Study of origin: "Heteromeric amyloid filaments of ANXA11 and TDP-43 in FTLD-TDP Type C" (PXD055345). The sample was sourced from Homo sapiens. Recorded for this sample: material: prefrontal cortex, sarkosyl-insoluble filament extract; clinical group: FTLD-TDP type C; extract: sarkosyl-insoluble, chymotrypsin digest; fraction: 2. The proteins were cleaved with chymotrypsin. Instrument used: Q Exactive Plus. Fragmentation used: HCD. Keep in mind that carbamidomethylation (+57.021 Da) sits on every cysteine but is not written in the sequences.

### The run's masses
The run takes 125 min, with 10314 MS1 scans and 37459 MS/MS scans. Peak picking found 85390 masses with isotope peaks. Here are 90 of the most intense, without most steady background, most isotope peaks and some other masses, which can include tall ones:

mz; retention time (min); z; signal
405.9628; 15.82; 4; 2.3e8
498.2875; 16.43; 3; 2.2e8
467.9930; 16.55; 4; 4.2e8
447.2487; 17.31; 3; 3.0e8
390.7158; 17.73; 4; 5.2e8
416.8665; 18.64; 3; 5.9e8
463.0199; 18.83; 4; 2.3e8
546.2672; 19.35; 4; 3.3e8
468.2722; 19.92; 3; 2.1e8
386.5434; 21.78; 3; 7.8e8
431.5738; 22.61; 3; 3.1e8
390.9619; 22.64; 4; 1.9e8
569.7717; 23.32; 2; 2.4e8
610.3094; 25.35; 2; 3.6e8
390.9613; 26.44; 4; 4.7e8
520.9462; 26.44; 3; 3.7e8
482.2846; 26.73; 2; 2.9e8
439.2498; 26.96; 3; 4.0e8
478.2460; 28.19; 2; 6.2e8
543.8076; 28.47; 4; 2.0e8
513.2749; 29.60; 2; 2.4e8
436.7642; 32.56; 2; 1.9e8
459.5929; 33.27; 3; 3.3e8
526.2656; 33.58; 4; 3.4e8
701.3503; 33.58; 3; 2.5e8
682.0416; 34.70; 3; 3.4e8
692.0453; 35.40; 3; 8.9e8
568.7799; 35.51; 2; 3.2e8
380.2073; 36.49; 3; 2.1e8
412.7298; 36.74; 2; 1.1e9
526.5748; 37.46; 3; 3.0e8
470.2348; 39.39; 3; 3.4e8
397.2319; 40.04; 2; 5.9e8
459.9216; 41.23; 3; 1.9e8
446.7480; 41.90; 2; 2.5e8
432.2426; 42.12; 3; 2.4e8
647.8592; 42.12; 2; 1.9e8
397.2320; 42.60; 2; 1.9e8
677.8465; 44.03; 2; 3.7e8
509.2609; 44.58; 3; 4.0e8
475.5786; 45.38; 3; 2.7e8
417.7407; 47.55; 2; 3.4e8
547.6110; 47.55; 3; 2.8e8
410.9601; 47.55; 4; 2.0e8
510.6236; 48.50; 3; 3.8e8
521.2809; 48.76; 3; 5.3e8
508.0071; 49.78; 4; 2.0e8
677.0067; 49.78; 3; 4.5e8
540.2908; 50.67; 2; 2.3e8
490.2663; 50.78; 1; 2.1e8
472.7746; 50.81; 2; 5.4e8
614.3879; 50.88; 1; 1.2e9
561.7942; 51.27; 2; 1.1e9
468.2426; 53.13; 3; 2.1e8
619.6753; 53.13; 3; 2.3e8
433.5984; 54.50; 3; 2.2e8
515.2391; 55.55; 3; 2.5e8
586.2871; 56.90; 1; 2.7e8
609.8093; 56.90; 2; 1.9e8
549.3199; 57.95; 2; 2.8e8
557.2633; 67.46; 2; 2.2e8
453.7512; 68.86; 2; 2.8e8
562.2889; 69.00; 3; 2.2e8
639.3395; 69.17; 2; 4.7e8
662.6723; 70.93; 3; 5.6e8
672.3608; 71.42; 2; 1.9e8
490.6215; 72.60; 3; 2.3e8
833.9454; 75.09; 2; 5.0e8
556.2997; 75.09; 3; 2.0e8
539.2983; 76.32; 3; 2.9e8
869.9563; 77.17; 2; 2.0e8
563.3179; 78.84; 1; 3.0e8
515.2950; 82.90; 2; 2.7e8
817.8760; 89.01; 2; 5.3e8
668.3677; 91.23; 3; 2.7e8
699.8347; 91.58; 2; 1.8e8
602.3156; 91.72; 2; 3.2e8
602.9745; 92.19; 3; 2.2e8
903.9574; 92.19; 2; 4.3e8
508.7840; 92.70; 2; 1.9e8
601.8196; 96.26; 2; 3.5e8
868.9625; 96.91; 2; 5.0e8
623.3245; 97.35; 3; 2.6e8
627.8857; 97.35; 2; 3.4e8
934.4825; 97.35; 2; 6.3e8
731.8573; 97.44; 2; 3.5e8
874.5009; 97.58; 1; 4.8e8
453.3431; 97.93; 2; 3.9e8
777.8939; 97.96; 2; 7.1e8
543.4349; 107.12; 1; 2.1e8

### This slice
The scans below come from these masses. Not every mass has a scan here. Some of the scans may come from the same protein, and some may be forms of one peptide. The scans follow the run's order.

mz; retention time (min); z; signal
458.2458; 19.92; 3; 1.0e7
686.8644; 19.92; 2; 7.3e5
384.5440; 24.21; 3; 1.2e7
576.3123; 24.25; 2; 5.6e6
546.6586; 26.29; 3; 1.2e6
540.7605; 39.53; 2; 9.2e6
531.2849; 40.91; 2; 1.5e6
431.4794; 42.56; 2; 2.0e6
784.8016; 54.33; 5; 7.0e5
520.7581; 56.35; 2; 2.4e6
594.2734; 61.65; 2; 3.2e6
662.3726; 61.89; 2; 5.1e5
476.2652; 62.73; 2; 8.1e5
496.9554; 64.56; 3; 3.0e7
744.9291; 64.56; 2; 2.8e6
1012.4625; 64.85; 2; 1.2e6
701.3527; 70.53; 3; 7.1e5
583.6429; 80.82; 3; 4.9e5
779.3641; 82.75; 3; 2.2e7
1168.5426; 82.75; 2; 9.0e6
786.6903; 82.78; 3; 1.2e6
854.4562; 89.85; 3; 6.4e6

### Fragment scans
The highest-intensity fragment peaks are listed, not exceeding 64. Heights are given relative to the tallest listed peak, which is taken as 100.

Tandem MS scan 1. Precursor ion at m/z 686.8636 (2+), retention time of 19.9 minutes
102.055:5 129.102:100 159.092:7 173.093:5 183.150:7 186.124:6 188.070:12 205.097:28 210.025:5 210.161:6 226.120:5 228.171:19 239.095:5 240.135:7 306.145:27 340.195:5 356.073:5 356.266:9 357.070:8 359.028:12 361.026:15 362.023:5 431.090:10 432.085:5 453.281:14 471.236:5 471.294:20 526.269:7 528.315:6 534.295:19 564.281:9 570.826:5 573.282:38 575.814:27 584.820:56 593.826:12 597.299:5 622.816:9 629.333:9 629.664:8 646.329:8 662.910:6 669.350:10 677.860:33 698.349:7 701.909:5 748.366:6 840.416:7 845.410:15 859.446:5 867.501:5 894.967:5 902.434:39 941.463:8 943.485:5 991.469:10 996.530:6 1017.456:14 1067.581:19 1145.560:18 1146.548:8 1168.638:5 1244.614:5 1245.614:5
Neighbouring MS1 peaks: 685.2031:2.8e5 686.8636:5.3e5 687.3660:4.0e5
Call: KVKDGPGGKEATW
Conf.: 99%
Protein: Sterol carrier protein 2 (SCP2, P22307)
Marked peaks:
584.820  b12^2
902.434  y9
573.282  y11^2
677.860  p-18^2
205.097  y1
306.145  y2
575.814  b12-18^2
471.294  b4
1067.581  b11
534.295  b11^2
228.171  b2
1145.560  y11
845.410  y8
453.281  b4-18
1017.456  y10
356.266  b3
622.816  y12^2
564.281  y11-18^2
159.092  imm. W
528.315  b5
748.366  y7
186.124  GK internal
210.161  b2-18
173.093  AT internal
867.501  b9
102.055  imm. E
1168.638  b12
340.195  PGGK internal
1245.614  y12 M+1
1244.614  y12

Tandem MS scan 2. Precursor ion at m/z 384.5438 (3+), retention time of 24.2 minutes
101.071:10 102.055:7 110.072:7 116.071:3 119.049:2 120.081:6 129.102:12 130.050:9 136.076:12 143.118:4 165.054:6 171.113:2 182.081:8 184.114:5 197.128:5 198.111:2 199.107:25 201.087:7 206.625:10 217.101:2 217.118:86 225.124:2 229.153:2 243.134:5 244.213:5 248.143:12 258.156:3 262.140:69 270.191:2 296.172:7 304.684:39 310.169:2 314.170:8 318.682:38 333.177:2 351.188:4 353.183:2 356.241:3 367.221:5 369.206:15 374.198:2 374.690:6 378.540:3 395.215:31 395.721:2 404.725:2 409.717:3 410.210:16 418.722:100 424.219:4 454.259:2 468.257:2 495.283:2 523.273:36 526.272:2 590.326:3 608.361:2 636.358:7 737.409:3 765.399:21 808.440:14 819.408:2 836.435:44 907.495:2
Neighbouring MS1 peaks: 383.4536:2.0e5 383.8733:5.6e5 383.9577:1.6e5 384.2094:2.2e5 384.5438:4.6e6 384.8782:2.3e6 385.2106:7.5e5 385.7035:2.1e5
Call: RTHQIEAVPT
Conf.: 99%
Protein: Sterol carrier protein 2 (SCP2, P22307)
Marked peaks:
418.722  b7^2
217.118  y2
262.140  b4^2
836.435  b7
318.682  b5^2
523.273  b4
395.215  b3
199.107  y2-18
765.399  b6
410.210  b7-17^2
808.440  a7
101.071  imm. Q
314.170  IEA internal
102.055  y1-18
636.358  b5
110.072  imm. H
201.087  EA internal
374.690  b6-17^2
243.134  IE internal
367.221  a3
197.128  VP internal
143.118  AV-28 internal
258.156  b2
409.717  b7-18^2
378.540  p-18^3
737.409  a6
608.361  a5
225.124  IE-18 internal
310.169  b5-17^2
819.408  b7-17
198.111  b3^2
374.198  b6-18^2
171.113  AV internal
468.257  b8^2

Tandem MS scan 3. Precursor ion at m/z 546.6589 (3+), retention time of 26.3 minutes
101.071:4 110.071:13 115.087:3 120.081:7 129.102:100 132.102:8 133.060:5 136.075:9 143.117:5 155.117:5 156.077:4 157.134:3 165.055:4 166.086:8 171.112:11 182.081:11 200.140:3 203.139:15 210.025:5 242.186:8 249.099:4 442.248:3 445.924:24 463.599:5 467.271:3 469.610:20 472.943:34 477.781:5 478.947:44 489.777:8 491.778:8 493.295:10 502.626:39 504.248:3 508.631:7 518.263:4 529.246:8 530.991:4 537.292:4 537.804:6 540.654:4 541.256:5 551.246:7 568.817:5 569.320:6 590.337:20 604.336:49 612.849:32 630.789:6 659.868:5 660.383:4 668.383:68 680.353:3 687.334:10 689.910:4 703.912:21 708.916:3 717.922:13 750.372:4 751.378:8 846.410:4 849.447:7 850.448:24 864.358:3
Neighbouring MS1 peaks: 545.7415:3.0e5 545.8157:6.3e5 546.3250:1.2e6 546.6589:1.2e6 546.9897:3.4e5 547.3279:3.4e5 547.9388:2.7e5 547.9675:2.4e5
Call: RGEAGKRQVPGAKVAL at M+1
Conf.: 90%
Protein: Sterol carrier protein 2 (SCP2, P22307)
Marked peaks:
668.383  b13^2
604.336  b12^2
703.912  y14-17^2
203.139  y2
717.922  b14^2
491.778  b9^2
132.102  y1
569.320  b11^2 M+1
568.817  b11^2
659.868  b13-17^2
101.071  imm. Q
540.654  p-17^3
708.916  b14-18^2
442.248  b8^2

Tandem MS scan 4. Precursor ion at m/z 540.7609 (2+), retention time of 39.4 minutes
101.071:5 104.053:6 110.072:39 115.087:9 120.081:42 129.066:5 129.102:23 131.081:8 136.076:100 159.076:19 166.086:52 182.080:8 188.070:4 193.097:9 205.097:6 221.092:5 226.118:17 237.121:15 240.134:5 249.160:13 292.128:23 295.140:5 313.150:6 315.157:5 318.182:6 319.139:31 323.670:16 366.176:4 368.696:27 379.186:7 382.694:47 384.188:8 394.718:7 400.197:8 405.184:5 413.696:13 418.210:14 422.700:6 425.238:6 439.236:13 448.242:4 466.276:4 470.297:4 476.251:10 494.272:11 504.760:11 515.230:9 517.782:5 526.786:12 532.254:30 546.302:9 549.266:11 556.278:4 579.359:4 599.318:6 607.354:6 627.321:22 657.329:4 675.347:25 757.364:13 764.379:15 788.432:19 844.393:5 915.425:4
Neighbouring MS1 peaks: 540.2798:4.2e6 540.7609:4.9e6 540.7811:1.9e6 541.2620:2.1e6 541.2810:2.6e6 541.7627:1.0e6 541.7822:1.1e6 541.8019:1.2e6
Call: TGKMNPQSAF
Conf.: 99%
Protein: Sterol carrier protein 2 (SCP2, P22307)
Marked peaks:
166.086  y1
120.081  imm. F
532.254  b5
159.076  b2
237.121  y2
418.210  b4
413.696  b8-18^2
757.364  b7
549.266  y5
515.230  b5-17
400.197  b4-18
131.081  a2
384.188  PQSA internal
379.186  b7^2
313.150  PQS internal
422.700  b8^2
104.053  imm. M
295.140  PQS-18 internal
101.071  imm. Q
315.157  b6^2
844.393  b8
915.425  b9

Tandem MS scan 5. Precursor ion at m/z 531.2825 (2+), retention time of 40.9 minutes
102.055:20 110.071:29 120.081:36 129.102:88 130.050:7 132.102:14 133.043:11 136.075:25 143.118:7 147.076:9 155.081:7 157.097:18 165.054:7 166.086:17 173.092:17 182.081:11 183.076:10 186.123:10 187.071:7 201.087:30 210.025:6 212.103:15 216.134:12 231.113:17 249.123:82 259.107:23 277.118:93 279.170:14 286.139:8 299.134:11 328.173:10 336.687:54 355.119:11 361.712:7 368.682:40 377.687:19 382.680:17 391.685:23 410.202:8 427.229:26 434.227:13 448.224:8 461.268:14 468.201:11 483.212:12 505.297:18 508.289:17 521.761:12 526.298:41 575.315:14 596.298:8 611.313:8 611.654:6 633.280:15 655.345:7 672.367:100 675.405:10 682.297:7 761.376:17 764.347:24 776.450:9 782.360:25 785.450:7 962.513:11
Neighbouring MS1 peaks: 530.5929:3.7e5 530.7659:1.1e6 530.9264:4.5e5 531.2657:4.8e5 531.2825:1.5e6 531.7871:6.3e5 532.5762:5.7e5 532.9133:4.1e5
Call: EFIPNSKVQ
Conf.: 99%
Protein: Translational activator of cytochrome c oxidase 1 (TACO1, Q9BSH4)
Marked peaks:
672.367  y6
277.118  b2
249.123  a2
336.687  y6^2
526.298  PNSKV internal
120.081  imm. F
427.229  PNSK internal
259.107  b2-18
102.055  a1
575.315  y5
461.268  y4
299.134  PNS internal
328.173  y6-17^2
147.076  y1
655.345  y6-17
785.450  y7
130.050  y1-17

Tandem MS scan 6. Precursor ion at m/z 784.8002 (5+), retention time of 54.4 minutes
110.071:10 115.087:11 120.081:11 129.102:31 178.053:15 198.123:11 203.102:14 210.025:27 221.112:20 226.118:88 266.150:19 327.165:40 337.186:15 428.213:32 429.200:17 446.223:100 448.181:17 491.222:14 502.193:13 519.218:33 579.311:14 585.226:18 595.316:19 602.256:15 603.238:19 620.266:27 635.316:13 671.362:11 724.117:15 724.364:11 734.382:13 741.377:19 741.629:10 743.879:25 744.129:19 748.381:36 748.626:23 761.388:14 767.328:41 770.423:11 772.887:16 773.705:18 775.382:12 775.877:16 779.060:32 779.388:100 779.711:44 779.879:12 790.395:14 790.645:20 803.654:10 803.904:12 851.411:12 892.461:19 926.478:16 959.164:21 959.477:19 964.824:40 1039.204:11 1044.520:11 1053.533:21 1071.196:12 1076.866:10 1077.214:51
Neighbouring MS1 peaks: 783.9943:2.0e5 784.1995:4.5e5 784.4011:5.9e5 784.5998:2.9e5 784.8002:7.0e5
Call: unidentified

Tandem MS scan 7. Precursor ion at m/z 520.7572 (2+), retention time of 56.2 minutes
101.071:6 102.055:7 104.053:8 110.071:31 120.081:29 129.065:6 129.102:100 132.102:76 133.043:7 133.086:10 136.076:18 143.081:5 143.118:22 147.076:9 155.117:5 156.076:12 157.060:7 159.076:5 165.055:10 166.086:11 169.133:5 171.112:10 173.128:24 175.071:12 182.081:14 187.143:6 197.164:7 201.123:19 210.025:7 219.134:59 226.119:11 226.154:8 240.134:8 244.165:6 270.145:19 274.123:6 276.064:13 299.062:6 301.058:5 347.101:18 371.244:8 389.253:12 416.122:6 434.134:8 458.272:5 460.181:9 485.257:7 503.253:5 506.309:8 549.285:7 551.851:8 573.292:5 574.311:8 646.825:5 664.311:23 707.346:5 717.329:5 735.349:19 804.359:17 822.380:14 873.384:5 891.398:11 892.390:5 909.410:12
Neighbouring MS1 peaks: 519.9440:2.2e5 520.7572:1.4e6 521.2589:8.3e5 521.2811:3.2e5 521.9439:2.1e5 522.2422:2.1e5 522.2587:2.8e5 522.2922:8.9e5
Call: KFICDASSL
Conf.: 99%
Protein: Translational activator of cytochrome c oxidase 1 (TACO1, Q9BSH4)
Marked peaks:
132.102  y1
219.134  y2
120.081  imm. F
664.311  b5
735.349  b6
201.123  y2-18
347.101  CDA internal
822.380  b7
389.253  b3
909.410  b8
891.398  b8-18
434.134  CDAS internal
371.244  b3-18
133.043  imm. C(cam)
549.285  b4
892.390  b8-17

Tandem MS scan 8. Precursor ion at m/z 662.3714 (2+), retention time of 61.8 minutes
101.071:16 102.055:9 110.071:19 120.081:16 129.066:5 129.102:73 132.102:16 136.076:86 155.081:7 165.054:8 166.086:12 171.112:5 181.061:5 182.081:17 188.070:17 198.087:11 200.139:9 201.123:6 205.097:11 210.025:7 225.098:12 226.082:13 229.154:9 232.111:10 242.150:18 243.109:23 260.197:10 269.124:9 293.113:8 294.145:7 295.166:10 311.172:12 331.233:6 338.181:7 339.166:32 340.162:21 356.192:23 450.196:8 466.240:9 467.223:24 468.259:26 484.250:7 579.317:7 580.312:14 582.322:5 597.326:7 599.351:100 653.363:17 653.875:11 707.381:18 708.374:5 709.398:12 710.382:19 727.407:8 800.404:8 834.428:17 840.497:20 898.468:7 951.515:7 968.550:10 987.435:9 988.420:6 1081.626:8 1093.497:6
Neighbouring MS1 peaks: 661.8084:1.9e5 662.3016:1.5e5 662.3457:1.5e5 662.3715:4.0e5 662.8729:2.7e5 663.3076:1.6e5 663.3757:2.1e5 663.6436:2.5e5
Call: QNLQLQPGNAKL
Conf.: 99%
Protein: Sterol carrier protein 2 (SCP2, P22307)
Marked peaks:
599.351  y6
339.166  b3-17
468.259  PGNAK internal
467.223  b4-17
243.109  b2
356.192  b3
340.162  PGNA internal
840.497  y8
710.382  y7-17
242.150  LQ internal
707.381  b6-18
653.363  p-18^2
132.102  y1
101.071  a1
580.312  b5-17
226.082  b2-17
225.098  b2-18
968.550  y9
260.197  y2
269.124  PGN internal
466.240  b4-18
200.139  AK internal
727.407  y7
1081.626  y10
597.326  b5
155.081  PG internal
951.515  y9-17
579.317  b5-18
484.250  b4
338.181  b3-18
331.233  y3
582.322  y6-17
708.374  b6-17

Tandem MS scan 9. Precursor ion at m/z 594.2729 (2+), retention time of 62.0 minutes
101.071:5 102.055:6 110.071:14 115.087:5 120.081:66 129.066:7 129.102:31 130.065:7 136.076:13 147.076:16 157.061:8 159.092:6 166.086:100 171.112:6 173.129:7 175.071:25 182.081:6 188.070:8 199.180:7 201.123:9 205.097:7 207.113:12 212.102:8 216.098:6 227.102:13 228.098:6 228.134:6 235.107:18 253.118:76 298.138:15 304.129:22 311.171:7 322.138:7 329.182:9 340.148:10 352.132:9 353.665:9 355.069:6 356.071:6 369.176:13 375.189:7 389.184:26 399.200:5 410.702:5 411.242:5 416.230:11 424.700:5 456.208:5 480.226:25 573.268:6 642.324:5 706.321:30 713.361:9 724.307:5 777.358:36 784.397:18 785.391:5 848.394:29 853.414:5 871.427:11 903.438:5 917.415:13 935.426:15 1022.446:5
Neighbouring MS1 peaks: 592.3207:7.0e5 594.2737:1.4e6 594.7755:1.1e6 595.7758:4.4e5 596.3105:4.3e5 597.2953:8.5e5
Call: KM[+15.9949]GFPEAASSF
Conf.: 99%
Protein: Sterol carrier protein 2 (SCP2, P22307)
Marked peaks:
166.086  y1
253.118  y2
120.081  imm. F
777.358  b7
706.321  b6
848.394  b8
389.184  b7^2
480.226  b4
175.071  SS internal
784.397  b8-64
235.107  y2-18
147.076  SS-28 internal
298.138  PEA internal
935.426  b9
227.102  PE internal
917.415  b9-18
369.176  PEAA internal
416.230  b4-64
871.427  b9-64
340.148  y3
713.361  b7-64
352.132  M[+15.9949]GF internal
353.665  b6^2
157.061  SS-18 internal
322.138  y3-18
205.097  GF internal
102.055  imm. E
456.208  PEAAS internal
642.324  b6-64
424.700  b8^2

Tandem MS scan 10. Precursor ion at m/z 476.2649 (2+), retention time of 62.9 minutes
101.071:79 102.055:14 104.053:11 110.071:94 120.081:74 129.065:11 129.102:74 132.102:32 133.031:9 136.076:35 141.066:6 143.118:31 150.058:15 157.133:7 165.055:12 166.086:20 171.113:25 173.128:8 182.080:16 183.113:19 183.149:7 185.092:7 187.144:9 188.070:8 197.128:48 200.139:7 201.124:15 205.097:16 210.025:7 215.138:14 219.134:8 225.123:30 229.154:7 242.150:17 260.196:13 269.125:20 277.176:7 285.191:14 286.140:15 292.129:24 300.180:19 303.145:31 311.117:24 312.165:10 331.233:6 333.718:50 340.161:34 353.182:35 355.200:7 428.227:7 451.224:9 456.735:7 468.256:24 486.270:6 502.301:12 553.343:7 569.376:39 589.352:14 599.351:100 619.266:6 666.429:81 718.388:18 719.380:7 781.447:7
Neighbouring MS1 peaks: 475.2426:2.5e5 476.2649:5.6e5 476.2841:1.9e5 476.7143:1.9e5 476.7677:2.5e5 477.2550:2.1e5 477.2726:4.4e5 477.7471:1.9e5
Against scan 8, the neutral mass is about 372.21 Da lighter. Shared peaks include that scan's y1, y2, y3 and y6.
Call: [-17.0265]-QLQPGNAKL
Conf.: 99%
Protein: Sterol carrier protein 2 (SCP2, P22307)
Marked peaks:
599.351  y6
101.071  imm. Q
197.128  a2
353.182  b3
340.161  PGNA internal
132.102  y1
225.123  b2
468.256  PGNAK internal
269.125  PGN internal
300.180  y6^2
260.196  y2
502.301  y5
331.233  y3

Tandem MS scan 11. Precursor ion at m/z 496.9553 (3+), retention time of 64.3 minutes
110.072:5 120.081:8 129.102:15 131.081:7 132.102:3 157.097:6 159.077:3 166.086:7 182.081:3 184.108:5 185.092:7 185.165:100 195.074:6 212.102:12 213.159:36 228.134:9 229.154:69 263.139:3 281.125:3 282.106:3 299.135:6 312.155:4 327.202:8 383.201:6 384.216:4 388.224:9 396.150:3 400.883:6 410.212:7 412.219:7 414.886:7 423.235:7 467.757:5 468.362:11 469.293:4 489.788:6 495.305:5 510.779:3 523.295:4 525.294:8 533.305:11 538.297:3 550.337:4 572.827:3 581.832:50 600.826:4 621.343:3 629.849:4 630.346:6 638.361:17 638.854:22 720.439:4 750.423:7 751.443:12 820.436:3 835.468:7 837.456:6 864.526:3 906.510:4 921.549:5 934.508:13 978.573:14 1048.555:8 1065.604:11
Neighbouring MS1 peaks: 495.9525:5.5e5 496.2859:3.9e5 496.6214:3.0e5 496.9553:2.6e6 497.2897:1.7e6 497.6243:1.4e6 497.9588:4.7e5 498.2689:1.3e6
Call: VINPSGGLISKGHPL
Conf.: 99%
Protein: Sterol carrier protein 2 (SCP2, P22307)
Marked peaks:
185.165  a2
229.154  y2
581.832  y12^2
213.159  b2
638.854  y13^2
638.361  y6
978.573  y10
751.443  y7
212.102  NP internal
1065.604  y11
533.305  y11^2
228.134  IN internal
388.224  y12^3
327.202  b3
410.212  SKGH internal
412.219  INPS internal
185.092  PS internal
423.235  y4
157.097  PS-28 internal
630.346  y13-17^2
299.135  NPS internal
489.788  y10^2
184.108  NP-28 internal
921.549  y9
110.072  imm. H
629.849  y13-18^2
572.827  y12-18^2
281.125  NPS-18 internal
132.102  y1
864.526  y8

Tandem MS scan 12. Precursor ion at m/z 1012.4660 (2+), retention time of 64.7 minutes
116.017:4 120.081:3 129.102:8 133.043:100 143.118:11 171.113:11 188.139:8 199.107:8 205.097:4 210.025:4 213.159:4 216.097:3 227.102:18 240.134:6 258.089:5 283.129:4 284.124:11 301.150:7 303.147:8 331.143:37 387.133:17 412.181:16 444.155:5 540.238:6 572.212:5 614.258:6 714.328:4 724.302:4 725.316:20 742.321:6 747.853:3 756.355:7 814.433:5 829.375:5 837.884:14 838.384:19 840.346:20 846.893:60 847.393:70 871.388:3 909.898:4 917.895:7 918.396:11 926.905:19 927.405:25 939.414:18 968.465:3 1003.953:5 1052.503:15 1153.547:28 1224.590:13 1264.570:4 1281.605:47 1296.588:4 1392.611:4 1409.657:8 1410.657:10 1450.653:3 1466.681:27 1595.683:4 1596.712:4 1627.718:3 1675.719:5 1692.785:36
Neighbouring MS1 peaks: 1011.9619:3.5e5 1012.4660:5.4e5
Call: GLCPEGQGATLVDRGDNTY at M+1
Conf.: 99%
Protein: Sterol carrier protein 2 (SCP2, P22307)
Marked peaks:
133.043  imm. C(cam)
847.393  y16^2 M+1
846.893  y16^2
1281.605  y12
331.143  b3
1692.785  y16
1153.547  y10
1466.681  y14
927.405  y17^2 M+1
725.316  y6
840.346  y7
926.905  y17^2
838.384  y16-17^2
939.414  y8
227.102  PE internal
387.133  CPE internal
412.181  PEGQ internal
1052.503  y9
837.884  y16-18^2
1224.590  y11
143.118  a2
918.396  y17-17^2
284.124  PEG internal
171.113  b2
1410.657  y13 M+1
1409.657  y13
199.107  PE-28 internal
303.147  a3
756.355  b15^2
917.895  y17-18^2
614.258  b6
742.321  b7
540.238  PEGQGA internal
444.155  CPEG internal
258.089  CP internal
283.129  y2
714.328  a7
1264.570  y12-17
213.159  LV internal
724.302  b7-18
747.853  b15-17^2
216.097  NT internal

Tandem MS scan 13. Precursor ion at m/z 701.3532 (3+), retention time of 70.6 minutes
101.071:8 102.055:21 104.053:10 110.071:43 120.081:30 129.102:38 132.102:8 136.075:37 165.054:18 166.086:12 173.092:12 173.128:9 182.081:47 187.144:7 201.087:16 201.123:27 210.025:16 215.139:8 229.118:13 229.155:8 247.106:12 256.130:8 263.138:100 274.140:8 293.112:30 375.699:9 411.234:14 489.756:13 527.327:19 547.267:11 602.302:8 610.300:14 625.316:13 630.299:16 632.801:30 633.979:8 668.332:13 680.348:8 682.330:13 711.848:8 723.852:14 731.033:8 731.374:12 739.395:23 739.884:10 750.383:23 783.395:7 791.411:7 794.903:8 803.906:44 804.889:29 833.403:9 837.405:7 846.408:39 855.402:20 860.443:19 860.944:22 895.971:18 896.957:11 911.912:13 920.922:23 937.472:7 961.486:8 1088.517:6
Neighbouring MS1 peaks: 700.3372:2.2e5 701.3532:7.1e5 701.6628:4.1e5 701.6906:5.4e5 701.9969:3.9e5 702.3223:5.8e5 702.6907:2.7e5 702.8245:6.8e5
Call: DLLDRHVEDGNVTVQHAAL
Conf.: 90%
Protein: Rap1 GTPase-GDP dissociation stimulator 1 (RAP1GDS1, P52306)
Marked peaks:
110.071  imm. H
846.408  b15^2
632.801  b11^2
201.123  a2
739.395  y7
750.383  b6
102.055  imm. E
723.852  b13-18^2
411.234  y4
682.330  b12^2
668.332  y13-17^2
489.756  b8^2
229.118  b2
625.316  y17^3
547.267  b9^2
375.699  b6^2
961.486  b8-17
132.102  y1
101.071  imm. Q
837.405  b15-18^2
937.472  y17^2

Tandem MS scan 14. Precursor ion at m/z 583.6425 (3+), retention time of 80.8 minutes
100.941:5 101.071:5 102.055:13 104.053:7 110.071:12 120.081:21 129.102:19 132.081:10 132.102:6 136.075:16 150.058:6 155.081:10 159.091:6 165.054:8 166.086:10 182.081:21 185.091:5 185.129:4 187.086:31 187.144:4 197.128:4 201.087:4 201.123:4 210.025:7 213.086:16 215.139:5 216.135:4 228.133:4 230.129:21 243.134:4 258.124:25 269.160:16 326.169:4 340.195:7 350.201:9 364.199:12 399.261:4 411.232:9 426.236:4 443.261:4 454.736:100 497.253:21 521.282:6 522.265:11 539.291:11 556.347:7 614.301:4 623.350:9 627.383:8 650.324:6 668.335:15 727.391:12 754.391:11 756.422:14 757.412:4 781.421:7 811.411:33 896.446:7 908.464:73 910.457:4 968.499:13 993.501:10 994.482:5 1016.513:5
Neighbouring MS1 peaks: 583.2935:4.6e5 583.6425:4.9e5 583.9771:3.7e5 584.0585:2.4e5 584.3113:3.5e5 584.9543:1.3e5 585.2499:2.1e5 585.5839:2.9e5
Call: SKVQLAEPDLEQAAHL
Conf.: 99%
Protein: Translational activator of cytochrome c oxidase 1 (TACO1, Q9BSH4)
Marked peaks:
497.253  y9^2
269.160  y2
668.335  y6
756.422  b7
102.055  imm. E
968.499  b9
110.071  imm. H
522.265  y5-17
539.291  y5
993.501  y9
411.232  y4
627.383  b6
340.195  y3
556.347  b5
896.446  y8
781.421  y7
650.324  y6-18
132.102  y1
101.071  imm. Q
216.135  b2
426.236  b4-17
326.169  PDL internal
443.261  b4

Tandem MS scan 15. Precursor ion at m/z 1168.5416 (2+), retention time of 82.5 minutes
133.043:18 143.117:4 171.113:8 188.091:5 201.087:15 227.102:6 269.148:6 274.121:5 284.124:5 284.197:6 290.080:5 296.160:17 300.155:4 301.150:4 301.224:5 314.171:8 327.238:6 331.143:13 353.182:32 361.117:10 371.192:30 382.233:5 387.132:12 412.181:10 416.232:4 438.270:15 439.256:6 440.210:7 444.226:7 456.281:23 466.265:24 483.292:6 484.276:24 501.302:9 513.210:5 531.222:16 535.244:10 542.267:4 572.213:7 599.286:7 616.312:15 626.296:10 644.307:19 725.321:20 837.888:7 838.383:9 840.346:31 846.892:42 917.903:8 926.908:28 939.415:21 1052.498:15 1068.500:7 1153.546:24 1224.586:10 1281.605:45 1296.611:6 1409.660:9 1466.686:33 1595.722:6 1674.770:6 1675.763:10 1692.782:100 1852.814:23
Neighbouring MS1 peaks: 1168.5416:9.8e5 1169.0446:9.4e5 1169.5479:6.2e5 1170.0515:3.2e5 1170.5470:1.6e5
Call: EALGLCPEGQGATLVDRGDNTY
Conf.: 99%
Protein: Sterol carrier protein 2 (SCP2, P22307)
Marked peaks:
1692.782  y16
1281.605  y12
846.892  y16^2
1466.686  y14
353.182  b4-18
840.346  y7
371.192  b4
926.908  y17^2
484.276  b5
466.265  b5-18
1153.546  y10
1852.814  y17
456.281  a5
939.415  y8
725.321  y6
644.307  b6
133.043  imm. C(cam)
296.160  b3-18
1052.498  y9
616.312  a6
201.087  b2
331.143  GLC internal
387.132  CPE internal
412.181  PEGQ internal
1224.586  y11
626.296  b6-18
1675.763  y16-17
838.383  y16-17^2
1409.660  y13
917.903  y17-18^2
171.113  LG internal
314.171  b3
1068.500  y20^2
444.226  LGLC internal
837.888  y16-18^2
284.197  LGL internal
1674.770  y16-18
227.102  PE internal
1595.722  y15
284.124  PEG internal
274.121  LC internal
143.117  LG-28 internal

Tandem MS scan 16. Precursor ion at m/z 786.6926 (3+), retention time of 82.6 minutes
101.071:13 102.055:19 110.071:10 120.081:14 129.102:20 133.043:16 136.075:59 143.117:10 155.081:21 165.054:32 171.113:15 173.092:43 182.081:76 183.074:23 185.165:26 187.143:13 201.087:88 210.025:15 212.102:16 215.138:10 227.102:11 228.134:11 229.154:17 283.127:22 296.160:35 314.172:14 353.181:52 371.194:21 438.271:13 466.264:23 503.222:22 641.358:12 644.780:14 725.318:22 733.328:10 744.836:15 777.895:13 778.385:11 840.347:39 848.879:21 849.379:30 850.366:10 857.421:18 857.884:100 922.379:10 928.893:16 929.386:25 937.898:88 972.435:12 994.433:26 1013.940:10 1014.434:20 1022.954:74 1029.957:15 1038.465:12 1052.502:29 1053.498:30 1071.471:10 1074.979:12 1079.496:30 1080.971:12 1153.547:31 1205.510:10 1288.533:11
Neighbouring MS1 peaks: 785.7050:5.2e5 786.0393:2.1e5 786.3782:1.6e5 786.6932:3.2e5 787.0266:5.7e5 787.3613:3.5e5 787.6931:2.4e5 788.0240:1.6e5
Against scan 15, this peptide measures about 21.99 Da heavier. The peaks in common include that scan's b2, b3, b4, y6, y7, y9 and y10. Shifted by that mass, divided by the ion's charge: scan 15's y16^2 to 857.884, y17^2 to 937.898, y20^2 to 1079.496.
Call: EALGLCPEGQGATLVDRGDNTY + a sodium ion in place of a proton (+21.982 Da) (site open)
Conf.: 90%
Protein: Sterol carrier protein 2 (SCP2, P22307)
Marked peaks:
857.884  y16^2
201.087  b2
937.898  y17^2
182.081  y1
1022.954  y19^2
136.075  imm. Y
353.181  b4-18
173.092  a2
840.347  y7
296.160  b3-18
1153.547  y10
1053.498  y9 M+1
1079.496  y20^2
849.379  y16-17^2
1052.502  y9
994.433  y18^2
929.386  y17-17^2
183.074  b2-18
466.264  b5-18
283.127  y2
725.318  y6
848.879  y16-18^2
371.194  b4
1014.434  y19-17^2
102.055  a1
928.893  y17-18^2
133.043  imm. C(cam)
171.113  LG internal
1029.957  b20-17^2
314.172  b3
187.143  TL-28 internal
101.071  imm. Q
1038.465  b20^2
972.435  b19-18^2
1013.940  y19-18^2
143.117  LG-28 internal
1205.510  b12
922.379  y8-17
215.138  TL internal

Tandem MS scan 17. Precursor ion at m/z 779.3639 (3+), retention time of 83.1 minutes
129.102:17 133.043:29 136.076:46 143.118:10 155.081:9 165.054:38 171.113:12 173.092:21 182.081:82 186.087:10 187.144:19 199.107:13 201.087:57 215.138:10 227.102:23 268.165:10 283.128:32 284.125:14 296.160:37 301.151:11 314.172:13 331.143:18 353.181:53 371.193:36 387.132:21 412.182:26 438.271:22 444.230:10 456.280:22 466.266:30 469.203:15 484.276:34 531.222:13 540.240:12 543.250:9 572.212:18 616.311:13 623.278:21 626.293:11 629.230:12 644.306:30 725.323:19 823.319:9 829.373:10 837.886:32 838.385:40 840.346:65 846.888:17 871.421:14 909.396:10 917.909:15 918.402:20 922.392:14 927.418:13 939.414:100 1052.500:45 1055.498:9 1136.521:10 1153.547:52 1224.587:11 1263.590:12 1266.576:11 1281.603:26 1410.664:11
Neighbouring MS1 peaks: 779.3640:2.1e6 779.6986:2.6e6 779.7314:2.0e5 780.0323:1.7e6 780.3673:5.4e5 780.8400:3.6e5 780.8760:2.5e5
The same neutral mass as scan 15, at another charge. The peaks in common include scan 15's y6, y7, y8, y9, y10, y11, y12 and y16^2.
Call: EALGLCPEGQGATLVDRGDNTY
Conf.: 99%
Protein: Sterol carrier protein 2 (SCP2, P22307)
Marked peaks:
939.414  y8
182.081  y1
840.346  y7
201.087  b2
353.181  b4-18
1153.547  y10
136.076  imm. Y
1052.500  y9
838.385  y16-17^2
296.160  b3-18
371.193  b4
484.276  b5
837.886  y16-18^2
283.128  y2
466.266  b5-18
644.306  b6
133.043  imm. C(cam)
412.182  PEGQ internal
1281.603  y12
227.102  PE internal
456.280  a5
173.092  a2
387.132  CPE internal
918.402  y17-17^2
187.144  TL-28 internal
725.323  y6
331.143  GLC internal
846.888  y16^2
917.909  y17-18^2
469.203  PEGQG internal
284.125  PEG internal
922.392  y8-17
616.311  a6
314.172  b3
927.418  b9
199.107  PE-28 internal
540.240  PEGQGA internal
171.113  LG internal
1263.590  y12-18
626.293  b6-18
1224.587  y11
1266.576  b13-18
186.087  GQ internal
215.138  TL internal
1136.521  y10-17
143.118  LG-28 internal
444.230  LGLC internal
823.319  y7-17

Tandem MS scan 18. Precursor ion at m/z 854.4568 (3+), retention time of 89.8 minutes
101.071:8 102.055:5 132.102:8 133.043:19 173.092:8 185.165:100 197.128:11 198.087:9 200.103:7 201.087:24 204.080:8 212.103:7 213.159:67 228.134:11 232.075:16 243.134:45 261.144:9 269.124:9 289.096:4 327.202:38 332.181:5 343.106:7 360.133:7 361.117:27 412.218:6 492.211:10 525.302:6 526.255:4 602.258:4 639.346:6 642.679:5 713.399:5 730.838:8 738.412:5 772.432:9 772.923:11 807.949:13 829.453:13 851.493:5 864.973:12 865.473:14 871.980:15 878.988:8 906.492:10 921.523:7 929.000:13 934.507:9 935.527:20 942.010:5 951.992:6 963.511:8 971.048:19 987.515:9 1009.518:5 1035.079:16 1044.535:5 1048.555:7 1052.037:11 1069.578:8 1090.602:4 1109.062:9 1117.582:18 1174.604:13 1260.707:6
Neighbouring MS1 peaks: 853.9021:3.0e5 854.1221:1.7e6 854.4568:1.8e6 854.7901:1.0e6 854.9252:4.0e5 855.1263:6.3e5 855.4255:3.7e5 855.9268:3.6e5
Call: VINPSGGLISKGHPLGATGLAQCAEL at M+1
Conf.: 90%
Protein: Sterol carrier protein 2 (SCP2, P22307)
Marked peaks:
185.165  a2
213.159  b2
243.134  y2-18
327.202  b3
361.117  CAE internal
201.087  AE internal
935.527  b20^2
133.043  imm. C(cam)
971.048  b21^2
1117.582  y23^2
232.075  CA internal
1035.079  b22^2
1174.604  y24^2
228.134  IN internal
492.211  y4
261.144  y2
1109.062  y23-17^2
878.988  b19^2
101.071  imm. Q
132.102  y1
204.080  CA-28 internal
173.092  AT internal
200.103  AQ internal
343.106  CAE-18 internal
360.133  AQC internal
212.103  NP internal
412.218  INPS internal
525.302  b11-17^2
1260.707  b13
738.412  b8
102.055  imm. E
851.493  b9
332.181  y3
289.096  QC internal
602.258  y5-18

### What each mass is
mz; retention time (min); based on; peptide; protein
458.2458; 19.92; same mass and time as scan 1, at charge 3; KVKDGPGGKEATW; SCP2
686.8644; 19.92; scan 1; KVKDGPGGKEATW; SCP2
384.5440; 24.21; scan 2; RTHQIEAVPT; SCP2
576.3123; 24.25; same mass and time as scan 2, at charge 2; RTHQIEAVPT; SCP2
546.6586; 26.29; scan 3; RGEAGKRQVPGAKVAL at M+1; SCP2
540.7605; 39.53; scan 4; TGKMNPQSAF; SCP2
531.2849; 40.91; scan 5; EFIPNSKVQ; TACO1
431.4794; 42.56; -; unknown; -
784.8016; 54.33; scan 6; unknown; -
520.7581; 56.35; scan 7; KFICDASSL; TACO1
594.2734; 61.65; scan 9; KM[+15.9949]GFPEAASSF; SCP2
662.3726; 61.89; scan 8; QNLQLQPGNAKL; SCP2
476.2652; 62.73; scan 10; [-17.0265]-QLQPGNAKL; SCP2
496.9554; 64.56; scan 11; VINPSGGLISKGHPL; SCP2
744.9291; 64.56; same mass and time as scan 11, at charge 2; VINPSGGLISKGHPL; SCP2
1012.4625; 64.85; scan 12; GLCPEGQGATLVDRGDNTY at M+1; SCP2
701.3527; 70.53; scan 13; DLLDRHVEDGNVTVQHAAL; RAP1GDS1
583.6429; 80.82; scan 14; SKVQLAEPDLEQAAHL; TACO1
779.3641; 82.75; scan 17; EALGLCPEGQGATLVDRGDNTY; SCP2
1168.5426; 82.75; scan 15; EALGLCPEGQGATLVDRGDNTY; SCP2
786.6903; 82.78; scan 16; EALGLCPEGQGATLVDRGDNTY with a sodium ion in place of a proton (+21.982 Da) (unlocalised); SCP2
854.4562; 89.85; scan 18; VINPSGGLISKGHPLGATGLAQCAEL at M+1; SCP2

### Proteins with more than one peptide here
- Scans 1, 2, 3, 4, 8, 9, 10, 11, 12, 15, 16, 17 and 18: 11 peptides of Sterol carrier protein 2 (SCP2, P22307). These scans cover residues 317-338, 343-368, 373-388, 404-424, 462-474, 509-518 and 536-547 of its 547 residues.
- Scans 5, 7 and 14: 3 peptides of Translational activator of cytochrome c oxidase 1 (TACO1, Q9BSH4). These scans cover residues 231-239 and 259-279 of its 297 residues.